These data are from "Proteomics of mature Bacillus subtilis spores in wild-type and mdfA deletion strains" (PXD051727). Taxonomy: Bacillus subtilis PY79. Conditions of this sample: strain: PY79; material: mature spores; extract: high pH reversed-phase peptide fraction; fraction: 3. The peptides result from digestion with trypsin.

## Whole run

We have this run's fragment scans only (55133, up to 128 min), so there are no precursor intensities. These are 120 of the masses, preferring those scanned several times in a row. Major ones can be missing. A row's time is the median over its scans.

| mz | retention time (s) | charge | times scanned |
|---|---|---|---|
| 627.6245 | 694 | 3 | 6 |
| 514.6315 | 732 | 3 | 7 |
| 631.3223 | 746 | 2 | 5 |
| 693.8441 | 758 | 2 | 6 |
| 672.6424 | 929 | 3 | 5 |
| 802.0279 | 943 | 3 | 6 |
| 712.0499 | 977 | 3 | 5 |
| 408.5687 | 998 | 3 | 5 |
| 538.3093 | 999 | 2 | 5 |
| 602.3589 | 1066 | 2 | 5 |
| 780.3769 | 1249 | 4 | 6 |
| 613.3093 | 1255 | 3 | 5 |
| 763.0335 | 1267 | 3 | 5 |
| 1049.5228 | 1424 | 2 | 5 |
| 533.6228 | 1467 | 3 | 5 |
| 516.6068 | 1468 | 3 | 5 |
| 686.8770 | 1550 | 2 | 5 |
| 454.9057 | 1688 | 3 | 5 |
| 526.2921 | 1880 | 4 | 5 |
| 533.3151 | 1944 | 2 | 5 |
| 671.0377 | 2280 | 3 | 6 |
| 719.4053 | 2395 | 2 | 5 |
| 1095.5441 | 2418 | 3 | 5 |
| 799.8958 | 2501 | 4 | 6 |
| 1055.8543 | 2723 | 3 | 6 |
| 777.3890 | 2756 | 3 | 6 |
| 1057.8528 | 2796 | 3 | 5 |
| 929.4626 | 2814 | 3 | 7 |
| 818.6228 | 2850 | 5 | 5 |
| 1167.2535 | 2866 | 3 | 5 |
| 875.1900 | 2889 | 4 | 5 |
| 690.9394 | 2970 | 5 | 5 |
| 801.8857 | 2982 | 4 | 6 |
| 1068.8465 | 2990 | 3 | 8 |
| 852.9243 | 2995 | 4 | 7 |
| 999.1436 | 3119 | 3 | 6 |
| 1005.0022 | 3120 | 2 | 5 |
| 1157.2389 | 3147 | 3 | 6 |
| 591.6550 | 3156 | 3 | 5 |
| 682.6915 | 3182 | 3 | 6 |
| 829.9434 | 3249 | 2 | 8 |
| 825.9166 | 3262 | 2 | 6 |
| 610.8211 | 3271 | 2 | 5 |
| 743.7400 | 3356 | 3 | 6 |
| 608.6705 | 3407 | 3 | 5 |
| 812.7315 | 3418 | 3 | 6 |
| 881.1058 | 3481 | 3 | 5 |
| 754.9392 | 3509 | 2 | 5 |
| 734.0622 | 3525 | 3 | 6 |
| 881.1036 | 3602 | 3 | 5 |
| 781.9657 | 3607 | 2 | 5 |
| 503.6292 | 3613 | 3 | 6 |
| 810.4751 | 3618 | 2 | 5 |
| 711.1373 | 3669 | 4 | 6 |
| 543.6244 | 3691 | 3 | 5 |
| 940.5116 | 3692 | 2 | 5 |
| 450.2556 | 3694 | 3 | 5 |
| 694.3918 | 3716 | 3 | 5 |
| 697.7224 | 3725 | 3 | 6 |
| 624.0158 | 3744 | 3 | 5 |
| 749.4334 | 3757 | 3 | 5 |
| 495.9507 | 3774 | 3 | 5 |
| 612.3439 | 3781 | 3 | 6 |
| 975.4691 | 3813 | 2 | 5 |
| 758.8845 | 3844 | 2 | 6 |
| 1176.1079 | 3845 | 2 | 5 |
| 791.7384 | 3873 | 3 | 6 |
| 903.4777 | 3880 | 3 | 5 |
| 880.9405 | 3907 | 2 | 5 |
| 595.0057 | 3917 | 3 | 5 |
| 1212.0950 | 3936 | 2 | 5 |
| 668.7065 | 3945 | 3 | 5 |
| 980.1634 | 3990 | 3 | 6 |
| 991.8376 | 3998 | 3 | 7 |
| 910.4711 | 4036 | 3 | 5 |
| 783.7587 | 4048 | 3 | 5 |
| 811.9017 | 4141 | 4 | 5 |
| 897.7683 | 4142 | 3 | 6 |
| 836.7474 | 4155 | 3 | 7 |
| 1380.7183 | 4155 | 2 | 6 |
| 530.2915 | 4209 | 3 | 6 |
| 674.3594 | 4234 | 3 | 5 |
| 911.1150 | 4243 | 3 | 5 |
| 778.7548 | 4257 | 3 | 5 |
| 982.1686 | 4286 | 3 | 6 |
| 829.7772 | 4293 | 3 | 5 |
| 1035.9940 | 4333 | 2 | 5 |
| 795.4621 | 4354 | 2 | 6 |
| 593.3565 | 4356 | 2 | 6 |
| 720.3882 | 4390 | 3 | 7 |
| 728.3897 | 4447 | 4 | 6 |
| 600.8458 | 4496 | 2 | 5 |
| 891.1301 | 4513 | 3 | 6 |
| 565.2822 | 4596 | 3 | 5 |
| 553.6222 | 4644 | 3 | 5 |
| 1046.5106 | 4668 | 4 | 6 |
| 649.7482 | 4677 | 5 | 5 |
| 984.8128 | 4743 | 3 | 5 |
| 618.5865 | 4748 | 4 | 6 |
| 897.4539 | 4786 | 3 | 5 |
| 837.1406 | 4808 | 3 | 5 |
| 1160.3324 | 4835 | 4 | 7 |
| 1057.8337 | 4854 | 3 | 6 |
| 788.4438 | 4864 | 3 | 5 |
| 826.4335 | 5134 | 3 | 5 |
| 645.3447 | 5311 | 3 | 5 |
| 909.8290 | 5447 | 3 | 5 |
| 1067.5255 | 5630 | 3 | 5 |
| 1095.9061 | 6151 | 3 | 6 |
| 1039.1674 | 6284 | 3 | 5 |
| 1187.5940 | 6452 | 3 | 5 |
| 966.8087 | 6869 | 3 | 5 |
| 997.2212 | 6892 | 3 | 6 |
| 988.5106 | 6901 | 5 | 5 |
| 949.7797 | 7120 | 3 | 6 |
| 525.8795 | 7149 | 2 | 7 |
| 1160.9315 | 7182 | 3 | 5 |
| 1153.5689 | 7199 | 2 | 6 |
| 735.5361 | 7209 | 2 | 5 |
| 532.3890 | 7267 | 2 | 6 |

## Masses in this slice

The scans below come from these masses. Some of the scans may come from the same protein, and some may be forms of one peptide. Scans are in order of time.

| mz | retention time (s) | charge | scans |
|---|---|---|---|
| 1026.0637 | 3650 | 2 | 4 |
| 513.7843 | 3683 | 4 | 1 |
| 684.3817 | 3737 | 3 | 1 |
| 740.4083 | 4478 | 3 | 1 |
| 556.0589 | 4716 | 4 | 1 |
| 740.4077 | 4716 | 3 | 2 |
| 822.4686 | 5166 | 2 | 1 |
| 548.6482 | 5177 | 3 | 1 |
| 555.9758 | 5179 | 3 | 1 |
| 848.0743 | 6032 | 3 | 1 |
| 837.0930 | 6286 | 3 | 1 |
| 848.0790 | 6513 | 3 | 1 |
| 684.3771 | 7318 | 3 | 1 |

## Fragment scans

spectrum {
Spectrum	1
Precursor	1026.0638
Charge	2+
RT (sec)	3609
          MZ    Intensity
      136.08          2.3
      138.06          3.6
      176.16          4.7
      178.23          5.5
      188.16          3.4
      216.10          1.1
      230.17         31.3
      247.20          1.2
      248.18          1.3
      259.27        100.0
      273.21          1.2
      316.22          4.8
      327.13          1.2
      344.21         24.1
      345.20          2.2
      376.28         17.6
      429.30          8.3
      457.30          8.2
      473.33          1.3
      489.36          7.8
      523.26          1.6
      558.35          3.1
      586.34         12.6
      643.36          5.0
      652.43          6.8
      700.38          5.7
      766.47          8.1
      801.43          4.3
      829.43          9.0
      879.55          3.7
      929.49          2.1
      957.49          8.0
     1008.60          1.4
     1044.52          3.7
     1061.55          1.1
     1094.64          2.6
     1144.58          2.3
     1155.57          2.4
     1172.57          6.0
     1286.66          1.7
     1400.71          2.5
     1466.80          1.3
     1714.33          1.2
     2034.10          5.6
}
Match: (tmt)-NIEGGEQSQLNYLK(tmt)
Posterior probability: 99%
Competing matches: nothing close
From: Glutamate--tRNA ligase (gltX, P22250)
Ions assigned:
| m/z | ion |
|---|---|
| 136.08 | imm Y |
| 216.10 | int(QS) |
| 230.17 | tag ion |
| 316.22 | a1 |
| 344.21 | b1 |
| 376.28 | y1 |
| 429.30 | a2 |
| 457.30 | b2 |
| 489.36 | y2 |
| 558.35 | a3 |
| 586.34 | b3 |
| 643.36 | b4 |
| 652.43 | y3 |
| 700.38 | b5 |
| 766.47 | y4 |
| 801.43 | a6 |
| 829.43 | b6 |
| 879.55 | y5 |
| 929.49 | a7 |
| 957.49 | b7 |
| 1044.52 | b8 |
| 1094.64 | y7 |
| 1144.58 | a9 |
| 1172.57 | b9 |

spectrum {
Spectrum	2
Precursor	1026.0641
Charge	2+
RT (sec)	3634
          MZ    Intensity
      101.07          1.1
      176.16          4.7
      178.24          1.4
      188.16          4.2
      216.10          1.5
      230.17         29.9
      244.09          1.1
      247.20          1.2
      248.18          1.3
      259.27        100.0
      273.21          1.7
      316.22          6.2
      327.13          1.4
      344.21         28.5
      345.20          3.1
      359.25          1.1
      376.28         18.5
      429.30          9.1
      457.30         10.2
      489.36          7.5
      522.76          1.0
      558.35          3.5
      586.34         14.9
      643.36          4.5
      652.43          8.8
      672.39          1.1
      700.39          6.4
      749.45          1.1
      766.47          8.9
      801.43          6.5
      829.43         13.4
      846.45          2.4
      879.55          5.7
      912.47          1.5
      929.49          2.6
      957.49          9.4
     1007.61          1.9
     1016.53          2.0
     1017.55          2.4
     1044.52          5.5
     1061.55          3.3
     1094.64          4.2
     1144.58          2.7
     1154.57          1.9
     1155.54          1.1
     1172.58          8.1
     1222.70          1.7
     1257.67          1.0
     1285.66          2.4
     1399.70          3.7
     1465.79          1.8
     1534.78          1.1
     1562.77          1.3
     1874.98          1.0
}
The same precursor as scan 1 and at about the same time. Recurring here: that scan's b8, b9, y1, y2, y3, y4, y5 and y7.
Match: (tmt)-NIEGGEQSQLNYLK(tmt)
Posterior probability: 99%
Competing matches: nothing close
From: Glutamate--tRNA ligase (gltX, P22250)
Ions assigned:
| m/z | ion |
|---|---|
| 101.07 | imm Q |
| 216.10 | int(QS) |
| 230.17 | tag ion |
| 244.09 | int(EGG) |
| 316.22 | a1 |
| 344.21 | b1 |
| 359.25 | y1-NH3 |
| 376.28 | y1 |
| 429.30 | a2 |
| 457.30 | b2 |
| 489.36 | y2 |
| 558.35 | a3 |
| 586.34 | b3 |
| 643.36 | b4 |
| 652.43 | y3 |
| 672.39 | a5 |
| 700.39 | b5 |
| 749.45 | y4-NH3 |
| 766.47 | y4 |
| 801.43 | a6 |
| 829.43 | b6 |
| 879.55 | y5 |
| 929.49 | a7 |
| 957.49 | b7 |
| 1007.61 | y6 |
| 1016.53 | a8 |
| 1017.55 | p-NH3++ |
| 1044.52 | b8 |
| 1094.64 | y7 |
| 1144.58 | a9 |
| 1154.57 | b9-H2O |
| 1155.54 | b9-NH3 |
| 1172.58 | b9 |
| 1222.70 | y8 |
| 1257.67 | a10 |
| 1285.66 | b10 |
| 1399.70 | b11 |
| 1465.79 | y11 |
| 1534.78 | a12 |
| 1562.77 | b12 |

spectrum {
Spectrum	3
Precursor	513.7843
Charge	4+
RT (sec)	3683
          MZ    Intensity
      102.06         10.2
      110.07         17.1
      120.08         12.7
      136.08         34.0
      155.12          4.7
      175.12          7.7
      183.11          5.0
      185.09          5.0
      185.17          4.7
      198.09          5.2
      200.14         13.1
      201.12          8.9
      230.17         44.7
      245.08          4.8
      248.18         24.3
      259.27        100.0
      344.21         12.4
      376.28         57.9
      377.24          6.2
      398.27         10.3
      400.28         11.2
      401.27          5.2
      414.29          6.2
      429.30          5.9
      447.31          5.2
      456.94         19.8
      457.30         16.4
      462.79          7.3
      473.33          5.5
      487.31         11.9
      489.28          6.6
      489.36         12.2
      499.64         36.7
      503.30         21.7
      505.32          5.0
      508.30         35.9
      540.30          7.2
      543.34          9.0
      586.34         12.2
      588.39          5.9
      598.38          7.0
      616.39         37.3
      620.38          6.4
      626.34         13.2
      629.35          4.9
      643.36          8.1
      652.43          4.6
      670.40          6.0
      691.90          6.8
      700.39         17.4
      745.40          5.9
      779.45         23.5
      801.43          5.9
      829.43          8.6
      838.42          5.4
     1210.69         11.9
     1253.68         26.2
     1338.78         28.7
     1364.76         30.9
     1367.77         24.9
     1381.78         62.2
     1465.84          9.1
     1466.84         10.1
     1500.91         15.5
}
Match: (tmt)-NIEGGEQSQLNYLK(tmt) isolated at M+1
Posterior probability: 90%
Competing matches: nothing close
From: Glutamate--tRNA ligase (gltX, P22250)
Ions assigned:
| m/z | ion |
|---|---|
| 102.06 | imm E |
| 136.08 | imm Y |
| 230.17 | tag ion |
| 344.21 | b1 |
| 376.28 | y1 |
| 429.30 | a2 |
| 457.30 | b2 |
| 489.36 | y2 |
| 586.34 | b3 |
| 626.34 | b4-NH3 |
| 643.36 | b4 |
| 652.43 | y3 |
| 700.39 | b5 |
| 801.43 | a6 |
| 829.43 | b6 |

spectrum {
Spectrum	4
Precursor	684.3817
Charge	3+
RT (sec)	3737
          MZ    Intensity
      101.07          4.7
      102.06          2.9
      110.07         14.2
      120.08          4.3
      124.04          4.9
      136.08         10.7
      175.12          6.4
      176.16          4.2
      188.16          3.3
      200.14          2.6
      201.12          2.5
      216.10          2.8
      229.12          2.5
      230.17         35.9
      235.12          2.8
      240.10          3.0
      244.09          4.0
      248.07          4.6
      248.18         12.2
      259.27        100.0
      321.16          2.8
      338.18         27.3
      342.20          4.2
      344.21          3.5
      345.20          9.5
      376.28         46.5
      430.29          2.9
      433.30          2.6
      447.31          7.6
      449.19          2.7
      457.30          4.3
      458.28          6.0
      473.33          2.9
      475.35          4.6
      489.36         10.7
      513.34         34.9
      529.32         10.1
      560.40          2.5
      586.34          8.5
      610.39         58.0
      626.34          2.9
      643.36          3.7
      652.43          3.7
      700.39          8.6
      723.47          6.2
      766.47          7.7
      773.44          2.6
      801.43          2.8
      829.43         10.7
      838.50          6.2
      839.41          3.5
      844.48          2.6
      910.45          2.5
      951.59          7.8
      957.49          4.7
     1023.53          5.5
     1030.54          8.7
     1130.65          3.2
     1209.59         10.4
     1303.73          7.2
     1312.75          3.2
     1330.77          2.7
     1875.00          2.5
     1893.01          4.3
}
The same neutral mass as scan 2, in a different charge state, but 2 min later. Shared peaks include that scan's b4, b5, b6, b7, y1, y2, y3 and y4.
Match: (tmt)-NIEGGEQSQLNYLK(tmt)
Posterior probability: 90%
Competing matches: nothing close
From: Glutamate--tRNA ligase (gltX, P22250)
Ions assigned:
| m/z | ion |
|---|---|
| 101.07 | imm Q |
| 102.06 | imm E |
| 136.08 | imm Y |
| 230.17 | tag ion |
| 244.09 | int(EGG) |
| 344.21 | b1 |
| 376.28 | y1 |
| 457.30 | b2 |
| 489.36 | y2 |
| 586.34 | b3 |
| 626.34 | b4-NH3 |
| 643.36 | b4 |
| 652.43 | y3 |
| 700.39 | b5 |
| 766.47 | y4 |
| 801.43 | a6 |
| 829.43 | b6 |
| 957.49 | b7 |

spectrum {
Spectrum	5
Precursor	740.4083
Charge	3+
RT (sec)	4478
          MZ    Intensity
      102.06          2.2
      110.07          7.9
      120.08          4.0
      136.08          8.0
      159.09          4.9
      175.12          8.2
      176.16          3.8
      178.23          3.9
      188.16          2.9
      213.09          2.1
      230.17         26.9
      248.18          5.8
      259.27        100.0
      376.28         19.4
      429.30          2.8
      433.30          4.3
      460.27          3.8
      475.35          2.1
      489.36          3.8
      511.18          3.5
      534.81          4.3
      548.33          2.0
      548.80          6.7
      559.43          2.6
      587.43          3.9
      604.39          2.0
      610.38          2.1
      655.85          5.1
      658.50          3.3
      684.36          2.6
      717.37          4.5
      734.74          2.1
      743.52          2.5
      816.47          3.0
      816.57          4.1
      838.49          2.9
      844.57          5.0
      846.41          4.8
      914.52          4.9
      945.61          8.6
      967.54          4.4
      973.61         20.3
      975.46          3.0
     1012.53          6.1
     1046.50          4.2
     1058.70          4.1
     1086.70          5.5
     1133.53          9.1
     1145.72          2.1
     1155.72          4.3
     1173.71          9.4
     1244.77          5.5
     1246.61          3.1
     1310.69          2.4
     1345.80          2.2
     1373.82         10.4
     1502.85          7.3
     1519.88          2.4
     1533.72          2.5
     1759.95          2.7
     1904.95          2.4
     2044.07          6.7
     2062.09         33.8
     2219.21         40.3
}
Match: (tmt)-K(tmt)VGTELSAEEQEWVR
Posterior probability: 99%
Competing matches: nothing close
From: Glutamate--tRNA ligase (gltX, P22250)
Ions assigned:
| m/z | ion |
|---|---|
| 102.06 | imm E |
| 159.09 | imm W |
| 175.12 | y1 |
| 230.17 | tag ion |
| 460.27 | y3 |
| 559.43 | a1 |
| 587.43 | b1 |
| 658.50 | a2 |
| 717.37 | y5 |
| 734.74 | p-NH3+++ |
| 743.52 | b3 |
| 816.57 | a4 |
| 844.57 | b4 |
| 846.41 | y6 |
| 945.61 | a5 |
| 973.61 | b5 |
| 975.46 | y7 |
| 1046.50 | y8 |
| 1058.70 | a6 |
| 1086.70 | b6 |
| 1133.53 | y9 |
| 1155.72 | b7-H2O |
| 1244.77 | b8 |
| 1246.61 | y10 |
| 1373.82 | b9 |
| 1502.85 | b10 |
| 1533.72 | y13 |
| 1759.95 | b12 |
| 2219.21 | p |

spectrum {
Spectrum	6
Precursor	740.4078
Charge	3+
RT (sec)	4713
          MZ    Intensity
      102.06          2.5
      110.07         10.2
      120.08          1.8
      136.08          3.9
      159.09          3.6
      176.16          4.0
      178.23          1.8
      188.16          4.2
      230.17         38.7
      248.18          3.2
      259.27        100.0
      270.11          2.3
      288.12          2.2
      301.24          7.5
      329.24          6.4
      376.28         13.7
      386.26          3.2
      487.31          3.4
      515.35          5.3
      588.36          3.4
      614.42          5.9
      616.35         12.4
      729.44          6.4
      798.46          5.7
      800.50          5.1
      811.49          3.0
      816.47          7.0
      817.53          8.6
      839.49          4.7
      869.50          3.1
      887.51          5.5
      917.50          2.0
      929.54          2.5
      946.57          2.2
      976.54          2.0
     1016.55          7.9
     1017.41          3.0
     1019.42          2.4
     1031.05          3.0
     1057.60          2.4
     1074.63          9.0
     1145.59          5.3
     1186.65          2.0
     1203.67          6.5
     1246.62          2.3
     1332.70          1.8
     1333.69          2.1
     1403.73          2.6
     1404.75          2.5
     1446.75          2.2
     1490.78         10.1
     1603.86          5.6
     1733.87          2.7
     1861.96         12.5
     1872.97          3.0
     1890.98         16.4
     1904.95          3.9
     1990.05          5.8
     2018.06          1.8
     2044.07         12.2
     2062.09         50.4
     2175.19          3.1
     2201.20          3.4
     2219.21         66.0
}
Match: (tmt)-VGTELSAEEQEWVRK(tmt)
Posterior probability: 99%
Competing matches: nothing close
From: Glutamate--tRNA ligase (gltX, P22250)
Ions assigned:
| m/z | ion |
|---|---|
| 102.06 | imm E |
| 159.09 | imm W |
| 230.17 | tag ion |
| 270.11 | int(GTE-H2O) |
| 288.12 | int(GTE) |
| 301.24 | a1 |
| 329.24 | b1 |
| 376.28 | y1 |
| 386.26 | b2 |
| 487.31 | b3 |
| 515.35 | y2-NH3 |
| 588.36 | a4 |
| 614.42 | y3-NH3 |
| 616.35 | b4 |
| 729.44 | b5 |
| 798.46 | b6-H2O |
| 800.50 | y4-NH3 |
| 816.47 | b6 |
| 817.53 | y4 |
| 869.50 | b7-H2O |
| 887.51 | b7 |
| 929.54 | y5-NH3 |
| 946.57 | y5 |
| 1016.55 | b8 |
| 1057.60 | y6-NH3 |
| 1074.63 | y6 |
| 1145.59 | b9 |
| 1186.65 | y7-NH3 |
| 1203.67 | y7 |
| 1490.78 | y10 |
| 1603.86 | y11 |
| 1872.97 | y14-H2O |
| 1890.98 | y14 |
| 2219.21 | p |

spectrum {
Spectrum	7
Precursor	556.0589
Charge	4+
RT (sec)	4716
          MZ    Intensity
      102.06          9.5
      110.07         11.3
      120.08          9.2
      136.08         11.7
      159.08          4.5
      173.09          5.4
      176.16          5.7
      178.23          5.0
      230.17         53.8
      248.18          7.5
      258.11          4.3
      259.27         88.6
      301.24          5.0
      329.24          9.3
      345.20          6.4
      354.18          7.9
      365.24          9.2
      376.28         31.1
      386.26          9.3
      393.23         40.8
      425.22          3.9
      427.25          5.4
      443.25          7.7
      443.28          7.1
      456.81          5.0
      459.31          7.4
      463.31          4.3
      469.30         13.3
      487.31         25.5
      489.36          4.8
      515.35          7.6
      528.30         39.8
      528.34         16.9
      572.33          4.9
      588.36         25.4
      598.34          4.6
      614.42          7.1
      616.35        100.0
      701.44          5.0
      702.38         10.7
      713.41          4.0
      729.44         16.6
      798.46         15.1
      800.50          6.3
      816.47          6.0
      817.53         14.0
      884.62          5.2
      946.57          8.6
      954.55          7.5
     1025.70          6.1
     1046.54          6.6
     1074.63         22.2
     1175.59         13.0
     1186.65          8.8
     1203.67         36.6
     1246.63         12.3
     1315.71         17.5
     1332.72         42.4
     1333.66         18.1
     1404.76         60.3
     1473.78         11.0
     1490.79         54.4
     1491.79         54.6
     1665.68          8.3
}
Match: (tmt)-VGTELSAEEQEWVRK(tmt) isolated at M+2
Posterior probability: 99%
Competing matches: nothing close
From: Glutamate--tRNA ligase (gltX, P22250)
Ions assigned:
| m/z | ion |
|---|---|
| 102.06 | imm E |
| 159.08 | int(GT) |
| 230.17 | tag ion |
| 258.11 | int(EQ) |
| 301.24 | a1 |
| 329.24 | b1 |
| 376.28 | y1 |
| 386.26 | b2 |
| 459.31 | a3 |
| 469.30 | b3-H2O |
| 487.31 | b3 |
| 515.35 | y2-NH3 |
| 588.36 | a4 |
| 598.34 | b4-H2O |
| 614.42 | y3-NH3 |
| 616.35 | b4 |
| 701.44 | a5 |
| 702.38 | y9++ |
| 729.44 | b5 |
| 798.46 | b6-H2O |
| 800.50 | y4-NH3 |
| 816.47 | b6 |
| 817.53 | y4 |
| 946.57 | y5 |
| 1074.63 | y6 |
| 1186.65 | y7-NH3 |
| 1203.67 | y7 |
| 1332.72 | y8 |
| 1490.79 | y10 |
| 1491.79 | y10 iso1 |

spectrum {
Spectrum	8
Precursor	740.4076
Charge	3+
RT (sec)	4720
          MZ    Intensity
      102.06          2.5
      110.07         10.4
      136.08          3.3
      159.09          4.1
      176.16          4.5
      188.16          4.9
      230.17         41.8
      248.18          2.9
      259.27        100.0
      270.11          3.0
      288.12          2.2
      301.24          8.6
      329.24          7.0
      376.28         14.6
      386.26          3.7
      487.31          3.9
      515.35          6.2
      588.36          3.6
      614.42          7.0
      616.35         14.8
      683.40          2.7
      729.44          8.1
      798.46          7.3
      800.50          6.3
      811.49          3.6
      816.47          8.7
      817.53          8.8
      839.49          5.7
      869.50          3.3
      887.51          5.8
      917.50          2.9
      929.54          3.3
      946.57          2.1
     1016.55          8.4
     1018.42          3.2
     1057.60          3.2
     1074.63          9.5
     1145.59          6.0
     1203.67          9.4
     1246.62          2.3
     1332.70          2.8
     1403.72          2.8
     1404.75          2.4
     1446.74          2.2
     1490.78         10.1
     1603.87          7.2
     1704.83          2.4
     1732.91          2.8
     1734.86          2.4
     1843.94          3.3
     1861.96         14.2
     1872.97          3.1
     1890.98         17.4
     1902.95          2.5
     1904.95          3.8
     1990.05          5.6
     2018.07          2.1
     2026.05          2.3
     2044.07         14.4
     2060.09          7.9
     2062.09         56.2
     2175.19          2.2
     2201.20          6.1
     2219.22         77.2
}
Same precursor as scan 6 and at about the same time. Recurring here: that scan's y1, y4, y5, y6, y7, y10, y11 and y14.
Match: (tmt)-VGTELSAEEQEWVRK(tmt)
Posterior probability: 99%
Competing matches: nothing close
From: Glutamate--tRNA ligase (gltX, P22250)
Ions assigned:
| m/z | ion |
|---|---|
| 102.06 | imm E |
| 159.09 | imm W |
| 230.17 | tag ion |
| 270.11 | int(GTE-H2O) |
| 288.12 | int(GTE) |
| 301.24 | a1 |
| 329.24 | b1 |
| 376.28 | y1 |
| 386.26 | b2 |
| 487.31 | b3 |
| 515.35 | y2-NH3 |
| 588.36 | a4 |
| 614.42 | y3-NH3 |
| 616.35 | b4 |
| 729.44 | b5 |
| 798.46 | b6-H2O |
| 800.50 | y4-NH3 |
| 816.47 | b6 |
| 817.53 | y4 |
| 869.50 | b7-H2O |
| 887.51 | b7 |
| 929.54 | y5-NH3 |
| 946.57 | y5 |
| 1016.55 | b8 |
| 1057.60 | y6-NH3 |
| 1074.63 | y6 |
| 1145.59 | b9 |
| 1203.67 | y7 |
| 1490.78 | y10 |
| 1603.87 | y11 |
| 1732.91 | y12 |
| 1843.94 | b14 |
| 1872.97 | y14-H2O |
| 1890.98 | y14 |
| 2219.22 | p |

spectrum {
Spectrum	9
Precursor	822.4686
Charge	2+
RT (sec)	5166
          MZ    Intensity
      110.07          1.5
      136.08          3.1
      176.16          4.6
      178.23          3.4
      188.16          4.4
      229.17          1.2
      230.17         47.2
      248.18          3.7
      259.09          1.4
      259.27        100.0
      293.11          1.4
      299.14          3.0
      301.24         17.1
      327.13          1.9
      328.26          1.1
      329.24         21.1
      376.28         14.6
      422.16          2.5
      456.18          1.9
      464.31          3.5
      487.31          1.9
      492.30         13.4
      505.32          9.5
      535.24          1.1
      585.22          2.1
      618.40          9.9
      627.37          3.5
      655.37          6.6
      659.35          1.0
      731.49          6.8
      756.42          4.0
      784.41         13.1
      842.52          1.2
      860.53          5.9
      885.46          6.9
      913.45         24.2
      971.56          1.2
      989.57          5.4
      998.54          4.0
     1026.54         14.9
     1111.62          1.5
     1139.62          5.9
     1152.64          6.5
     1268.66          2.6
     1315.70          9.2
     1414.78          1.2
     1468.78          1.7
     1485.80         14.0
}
Match: (tmt)-VYYEELLEK(tmt)
Posterior probability: 99%
Competing matches: nothing close
From: Glutamate--tRNA ligase (gltX, P22250)
Ions assigned:
| m/z | ion |
|---|---|
| 136.08 | imm Y |
| 230.17 | tag ion |
| 259.09 | int(EE) |
| 293.11 | int(YE) |
| 299.14 | int(YY-CO) |
| 301.24 | a1 |
| 327.13 | int(YY) |
| 329.24 | b1 |
| 376.28 | y1 |
| 422.16 | int(YEE) |
| 456.18 | int(YYE) |
| 464.31 | a2 |
| 487.31 | y2-H2O |
| 492.30 | b2 |
| 505.32 | y2 |
| 535.24 | int(YEEL) |
| 585.22 | int(YYEE) |
| 618.40 | y3 |
| 627.37 | a3 |
| 655.37 | b3 |
| 731.49 | y4 |
| 756.42 | a4 |
| 784.41 | b4 |
| 842.52 | y5-H2O |
| 860.53 | y5 |
| 885.46 | a5 |
| 913.45 | b5 |
| 971.56 | y6-H2O |
| 989.57 | y6 |
| 998.54 | a6 |
| 1026.54 | b6 |
| 1111.62 | a7 |
| 1139.62 | b7 |
| 1152.64 | y7 |
| 1268.66 | b8 |
| 1315.70 | y8 |

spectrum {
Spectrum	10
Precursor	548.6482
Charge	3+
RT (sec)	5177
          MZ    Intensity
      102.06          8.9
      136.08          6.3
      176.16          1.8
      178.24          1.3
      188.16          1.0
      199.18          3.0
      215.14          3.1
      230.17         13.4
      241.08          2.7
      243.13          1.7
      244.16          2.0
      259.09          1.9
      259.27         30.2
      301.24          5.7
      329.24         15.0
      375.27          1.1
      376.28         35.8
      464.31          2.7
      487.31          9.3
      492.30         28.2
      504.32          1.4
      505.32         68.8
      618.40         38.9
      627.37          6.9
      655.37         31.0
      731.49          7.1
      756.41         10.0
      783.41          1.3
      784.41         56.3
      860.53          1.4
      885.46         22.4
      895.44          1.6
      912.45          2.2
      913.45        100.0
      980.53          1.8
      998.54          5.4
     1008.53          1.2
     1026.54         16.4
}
Same neutral mass as scan 9, at another charge and at about the same time. The peaks in common include scan 9's b4, b5, b6, y1, y2, y3, y4 and y5.
Match: (tmt)-VYYEELLEK(tmt)
Posterior probability: 99%
Competing matches: nothing close
From: Glutamate--tRNA ligase (gltX, P22250)
Ions assigned:
| m/z | ion |
|---|---|
| 102.06 | imm E |
| 136.08 | imm Y |
| 215.14 | int(EL-CO) |
| 230.17 | tag ion |
| 241.08 | int(EE-H2O) |
| 243.13 | int(EL) |
| 244.16 | y2-H2O++ |
| 259.09 | int(EE) |
| 301.24 | a1 |
| 329.24 | b1 |
| 376.28 | y1 |
| 464.31 | a2 |
| 487.31 | y2-H2O |
| 492.30 | b2 |
| 505.32 | y2 |
| 618.40 | y3 |
| 627.37 | a3 |
| 655.37 | b3 |
| 731.49 | y4 |
| 756.41 | a4 |
| 784.41 | b4 |
| 860.53 | y5 |
| 885.46 | a5 |
| 895.44 | b5-H2O |
| 913.45 | b5 |
| 998.54 | a6 |
| 1008.53 | b6-H2O |
| 1026.54 | b6 |

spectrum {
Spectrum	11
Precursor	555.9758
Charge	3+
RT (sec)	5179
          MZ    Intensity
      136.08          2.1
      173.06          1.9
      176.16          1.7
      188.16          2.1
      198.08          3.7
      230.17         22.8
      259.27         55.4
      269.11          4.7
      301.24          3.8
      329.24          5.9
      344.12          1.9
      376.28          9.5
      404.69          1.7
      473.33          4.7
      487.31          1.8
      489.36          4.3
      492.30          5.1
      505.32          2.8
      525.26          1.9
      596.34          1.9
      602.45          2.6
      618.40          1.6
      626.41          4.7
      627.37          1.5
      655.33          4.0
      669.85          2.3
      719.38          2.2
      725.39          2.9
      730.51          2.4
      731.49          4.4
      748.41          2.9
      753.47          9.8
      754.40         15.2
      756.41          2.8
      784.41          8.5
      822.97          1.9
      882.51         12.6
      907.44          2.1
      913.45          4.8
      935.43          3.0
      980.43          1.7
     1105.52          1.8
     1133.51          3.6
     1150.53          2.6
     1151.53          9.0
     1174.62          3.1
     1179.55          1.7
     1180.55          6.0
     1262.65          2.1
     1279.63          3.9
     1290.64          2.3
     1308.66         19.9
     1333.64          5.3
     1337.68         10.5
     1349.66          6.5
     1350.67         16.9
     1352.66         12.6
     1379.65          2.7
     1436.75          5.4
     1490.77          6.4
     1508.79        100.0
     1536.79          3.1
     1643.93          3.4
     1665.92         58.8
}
Relative to scan 10, this peptide measures about 21.98 Da heavier. Recurring here: scan 10's b1, b2, b4, y1, y2, y3 and y4. Moved by the same mass: scan 10's b5 to 935.43, y5 to 882.51.
Match: (tmt)-VYYEELLEK(tmt), carrying a sodium ion in place of a proton (+21.982 Da) at an undetermined site
Posterior probability: 90%
Competing matches: nothing close
From: Glutamate--tRNA ligase (gltX, P22250)
Ions assigned:
| m/z | ion |
|---|---|
| 136.08 | imm Y |
| 230.17 | tag ion |
| 301.24 | a1 |
| 329.24 | b1 |
| 376.28 | y1 |
| 487.31 | y2-H2O |
| 492.30 | b2 |
| 505.32 | y2 |
| 618.40 | y3 |
| 627.37 | a3 |
| 731.49 | y4 |
| 756.41 | a4 |
| 784.41 | b4 |
| 882.51 | y5 |
| 907.44 | a5 |
| 935.43 | b5 |
| 1174.62 | y7 |
| 1262.65 | a8 |
| 1290.64 | b8 |
| 1337.68 | y8 |
| 1665.92 | p |

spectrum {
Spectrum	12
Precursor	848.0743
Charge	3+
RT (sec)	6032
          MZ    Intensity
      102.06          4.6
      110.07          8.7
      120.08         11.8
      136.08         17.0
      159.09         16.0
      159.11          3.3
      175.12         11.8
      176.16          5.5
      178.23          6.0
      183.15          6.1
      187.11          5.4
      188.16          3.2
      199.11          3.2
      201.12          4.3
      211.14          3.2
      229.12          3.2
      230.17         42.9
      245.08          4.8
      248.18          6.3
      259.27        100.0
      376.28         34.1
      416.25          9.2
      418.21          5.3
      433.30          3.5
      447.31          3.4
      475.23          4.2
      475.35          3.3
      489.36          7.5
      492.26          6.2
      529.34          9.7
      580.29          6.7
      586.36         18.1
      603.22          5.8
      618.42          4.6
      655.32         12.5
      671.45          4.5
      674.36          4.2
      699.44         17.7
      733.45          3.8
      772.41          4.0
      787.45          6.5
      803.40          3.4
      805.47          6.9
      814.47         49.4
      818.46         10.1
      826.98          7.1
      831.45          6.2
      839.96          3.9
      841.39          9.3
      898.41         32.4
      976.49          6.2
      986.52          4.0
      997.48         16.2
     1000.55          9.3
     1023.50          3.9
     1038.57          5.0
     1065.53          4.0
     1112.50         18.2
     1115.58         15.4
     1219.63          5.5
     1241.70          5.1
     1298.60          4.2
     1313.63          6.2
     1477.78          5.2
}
Match: (tmt)-WLGIDWDESVDVGGEYGPYR
Posterior probability: 99%
Competing matches: nothing close
From: Glutamate--tRNA ligase (gltX, P22250)
Ions assigned:
| m/z | ion |
|---|---|
| 102.06 | imm E |
| 136.08 | imm Y |
| 159.09 | imm W |
| 159.11 | int(SV-CO) |
| 175.12 | y1 |
| 187.11 | int(SV) |
| 201.12 | int(ID-CO) |
| 229.12 | int(ID) |
| 230.17 | tag ion |
| 245.08 | int(DE) |
| 416.25 | b1 |
| 418.21 | y3-NH3 |
| 475.23 | y4-NH3 |
| 492.26 | y4 |
| 529.34 | b2 |
| 586.36 | b3 |
| 655.32 | y5 |
| 671.45 | a4 |
| 699.44 | b4 |
| 814.47 | b5 |
| 841.39 | y7 |
| 898.41 | y8 |
| 997.48 | y9 |
| 1000.55 | b6 |
| 1112.50 | y10 |
| 1115.58 | b7 |
| 1298.60 | y12 |
| 1313.63 | b9-H2O |

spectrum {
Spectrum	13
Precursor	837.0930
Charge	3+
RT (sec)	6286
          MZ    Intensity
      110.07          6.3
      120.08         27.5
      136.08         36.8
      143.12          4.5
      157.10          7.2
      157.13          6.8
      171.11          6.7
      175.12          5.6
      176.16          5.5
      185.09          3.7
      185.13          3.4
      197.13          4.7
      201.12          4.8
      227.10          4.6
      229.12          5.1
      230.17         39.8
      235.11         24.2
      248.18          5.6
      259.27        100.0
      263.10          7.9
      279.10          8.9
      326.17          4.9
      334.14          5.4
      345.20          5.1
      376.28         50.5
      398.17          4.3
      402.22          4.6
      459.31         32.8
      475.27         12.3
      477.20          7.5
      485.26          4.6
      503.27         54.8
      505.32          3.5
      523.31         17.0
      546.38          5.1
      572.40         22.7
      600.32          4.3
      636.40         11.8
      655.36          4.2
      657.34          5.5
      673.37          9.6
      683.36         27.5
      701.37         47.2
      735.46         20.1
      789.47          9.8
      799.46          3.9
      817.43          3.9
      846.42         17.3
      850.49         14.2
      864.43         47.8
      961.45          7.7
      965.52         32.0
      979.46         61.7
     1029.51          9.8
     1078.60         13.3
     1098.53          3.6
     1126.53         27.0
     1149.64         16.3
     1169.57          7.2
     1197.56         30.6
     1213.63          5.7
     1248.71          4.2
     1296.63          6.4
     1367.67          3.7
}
Match: (tmt)-DGTPTYN(deam)FAVAIDDYLM(ox)K(tmt)
Posterior probability: 99%
Competing matches: nothing close
From: Glutamate--tRNA ligase (gltX, P22250)
Ions assigned:
| m/z | ion |
|---|---|
| 120.08 | imm F |
| 136.08 | imm Y |
| 143.12 | int(AV-CO) |
| 157.13 | int(AI-CO) |
| 171.11 | int(AV) |
| 185.13 | int(AI) |
| 201.12 | int(ID-CO) |
| 229.12 | int(ID) |
| 230.17 | tag ion |
| 235.11 | int(N(deam)F-CO) |
| 263.10 | int(N(deam)F) |
| 279.10 | int(YN(deam)) |
| 334.14 | int(N(deam)FA) |
| 345.20 | b1 |
| 376.28 | y1 |
| 402.22 | b2 |
| 459.31 | y2-CH4SO |
| 475.27 | a3 |
| 477.20 | int(PTYN(deam)) |
| 485.26 | b3-H2O |
| 503.27 | b3 |
| 523.31 | y2 |
| 572.40 | y3-CH4SO |
| 600.32 | b4 |
| 636.40 | y3 |
| 673.37 | a5 |
| 683.36 | b5-H2O |
| 701.37 | b5 |
| 735.46 | y4-CH4SO |
| 799.46 | y4 |
| 846.42 | b6-H2O |
| 850.49 | y5-CH4SO |
| 864.43 | b6 |
| 961.45 | b7-H2O |
| 965.52 | y6-CH4SO |
| 979.46 | b7 |
| 1029.51 | y6 |
| 1078.60 | y7-CH4SO |
| 1098.53 | a8 |
| 1126.53 | b8 |
| 1149.64 | y8-CH4SO |
| 1169.57 | a9 |
| 1197.56 | b9 |
| 1213.63 | y8 |
| 1248.71 | y9-CH4SO |
| 1296.63 | b10 |
| 1367.67 | b11 |

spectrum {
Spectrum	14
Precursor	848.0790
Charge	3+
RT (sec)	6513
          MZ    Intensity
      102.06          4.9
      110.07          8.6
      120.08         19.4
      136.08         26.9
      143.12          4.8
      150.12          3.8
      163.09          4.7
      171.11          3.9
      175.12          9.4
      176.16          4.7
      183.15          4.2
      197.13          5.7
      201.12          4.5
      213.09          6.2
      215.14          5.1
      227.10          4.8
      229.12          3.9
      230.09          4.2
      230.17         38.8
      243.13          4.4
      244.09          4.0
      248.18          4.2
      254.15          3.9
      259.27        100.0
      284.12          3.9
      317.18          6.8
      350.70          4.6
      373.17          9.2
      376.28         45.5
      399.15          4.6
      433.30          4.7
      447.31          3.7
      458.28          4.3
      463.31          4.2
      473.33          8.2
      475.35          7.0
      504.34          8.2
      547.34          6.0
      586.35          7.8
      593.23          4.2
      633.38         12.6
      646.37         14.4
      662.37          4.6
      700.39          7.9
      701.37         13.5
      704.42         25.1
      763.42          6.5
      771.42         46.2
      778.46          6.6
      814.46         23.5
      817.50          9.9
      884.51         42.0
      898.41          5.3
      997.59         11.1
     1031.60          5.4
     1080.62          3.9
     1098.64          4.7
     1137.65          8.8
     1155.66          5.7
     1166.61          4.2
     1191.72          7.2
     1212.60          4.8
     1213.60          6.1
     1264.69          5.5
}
Same precursor as scan 12, but 8 min later. The peaks in common include that scan's b3, b5, y1 and y8.
Match: (tmt)-WLGIDWDESVDVGGEYGPYR
Posterior probability: 60%
Competing matches: nothing close
From: Glutamate--tRNA ligase (gltX, P22250), if the peptide is right
Ions assigned:
| m/z | ion |
|---|---|
| 102.06 | imm E |
| 136.08 | imm Y |
| 175.12 | y1 |
| 230.17 | tag ion |
| 586.35 | b3 |
| 814.46 | b5 |
| 898.41 | y8 |
Probable second peptide in the scan: (tmt)-EVQNAILTGIELDVLAEQK(tmt), 3+, precursor 847.82. Ions: y1 376.28, b2 458.28, y2 504.34, y3 633.38, b4 700.39, y4 704.42, b5 771.42, y5 817.50, b6 884.51, b7 997.59, y7 1031.60, b8 1098.64, b9 1155.66

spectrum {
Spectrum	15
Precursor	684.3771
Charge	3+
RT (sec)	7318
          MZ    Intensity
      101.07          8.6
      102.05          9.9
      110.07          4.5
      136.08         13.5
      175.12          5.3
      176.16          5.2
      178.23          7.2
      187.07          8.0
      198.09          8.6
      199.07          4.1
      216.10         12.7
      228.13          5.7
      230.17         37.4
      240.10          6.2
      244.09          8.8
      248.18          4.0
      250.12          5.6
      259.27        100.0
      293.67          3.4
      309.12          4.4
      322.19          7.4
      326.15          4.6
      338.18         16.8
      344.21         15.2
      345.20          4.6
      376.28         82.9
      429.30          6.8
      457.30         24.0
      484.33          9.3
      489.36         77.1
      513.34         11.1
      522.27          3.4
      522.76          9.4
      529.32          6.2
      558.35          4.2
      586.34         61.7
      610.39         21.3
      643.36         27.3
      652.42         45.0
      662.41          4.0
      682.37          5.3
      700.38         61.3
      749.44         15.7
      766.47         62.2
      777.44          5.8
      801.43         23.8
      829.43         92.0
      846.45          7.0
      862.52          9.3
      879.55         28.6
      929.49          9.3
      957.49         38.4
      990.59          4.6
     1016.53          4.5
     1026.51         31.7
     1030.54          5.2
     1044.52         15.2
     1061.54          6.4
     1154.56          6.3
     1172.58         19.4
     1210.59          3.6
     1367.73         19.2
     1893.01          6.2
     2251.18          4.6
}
The same neutral mass as scan 1, at another charge, but 62 min later. The peaks in common include scan 1's b7, b8, b9, y1, y2, y3, y4 and y5.
Match: (tmt)-NIEGGEQSQLNYLK(tmt)
Posterior probability: 99%
Competing matches: nothing close
From: Glutamate--tRNA ligase (gltX, P22250)
Ions assigned:
| m/z | ion |
|---|---|
| 101.07 | imm Q |
| 102.05 | imm E |
| 136.08 | imm Y |
| 187.07 | int(EG) |
| 198.09 | int(QS-H2O) |
| 216.10 | int(QS) |
| 228.13 | int(LN) |
| 230.17 | tag ion |
| 244.09 | int(EGG) |
| 344.21 | b1 |
| 376.28 | y1 |
| 429.30 | a2 |
| 457.30 | b2 |
| 489.36 | y2 |
| 558.35 | a3 |
| 586.34 | b3 |
| 643.36 | b4 |
| 652.42 | y3 |
| 682.37 | b5-H2O |
| 700.38 | b5 |
| 749.44 | y4-NH3 |
| 766.47 | y4 |
| 801.43 | a6 |
| 829.43 | b6 |
| 862.52 | y5-NH3 |
| 879.55 | y5 |
| 929.49 | a7 |
| 957.49 | b7 |
| 990.59 | y6-NH3 |
| 1026.51 | b8-H2O |
| 1044.52 | b8 |
| 1172.58 | b9 |

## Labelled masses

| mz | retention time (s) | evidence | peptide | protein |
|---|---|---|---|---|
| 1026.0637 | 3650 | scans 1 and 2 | (tmt)-NIEGGEQSQLNYLK(tmt) | gltX |
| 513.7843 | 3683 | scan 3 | (tmt)-NIEGGEQSQLNYLK(tmt) isolated at M+1 | gltX |
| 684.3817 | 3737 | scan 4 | (tmt)-NIEGGEQSQLNYLK(tmt) | gltX |
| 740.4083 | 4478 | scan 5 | (tmt)-K(tmt)VGTELSAEEQEWVR | gltX |
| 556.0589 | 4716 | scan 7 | (tmt)-VGTELSAEEQEWVRK(tmt) isolated at M+2 | gltX |
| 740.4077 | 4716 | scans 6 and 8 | (tmt)-VGTELSAEEQEWVRK(tmt) | gltX |
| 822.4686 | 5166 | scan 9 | (tmt)-VYYEELLEK(tmt) | gltX |
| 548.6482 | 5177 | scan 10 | (tmt)-VYYEELLEK(tmt) | gltX |
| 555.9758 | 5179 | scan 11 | (tmt)-VYYEELLEK(tmt) with a sodium ion in place of a proton (+21.982 Da); the site is not settled | gltX |
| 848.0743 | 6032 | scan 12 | (tmt)-WLGIDWDESVDVGGEYGPYR | gltX |
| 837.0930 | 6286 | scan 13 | (tmt)-DGTPTYN(deam)FAVAIDDYLM(ox)K(tmt) | gltX |
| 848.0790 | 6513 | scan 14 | (tmt)-WLGIDWDESVDVGGEYGPYR (uncertain) | gltX, if the peptide is right |
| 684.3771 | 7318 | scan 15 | (tmt)-NIEGGEQSQLNYLK(tmt) | gltX |

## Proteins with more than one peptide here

- Scans 1, 2, 3, 4, 5, 6, 7, 8, 9, 10, 11, 12, 13 and 15: 6 peptides of Glutamate--tRNA ligase (gltX, P22250). These scans cover residues 51-84, 94-102, 191-208 and 350-365 of its 483 residues. Scan 14 may belong here too.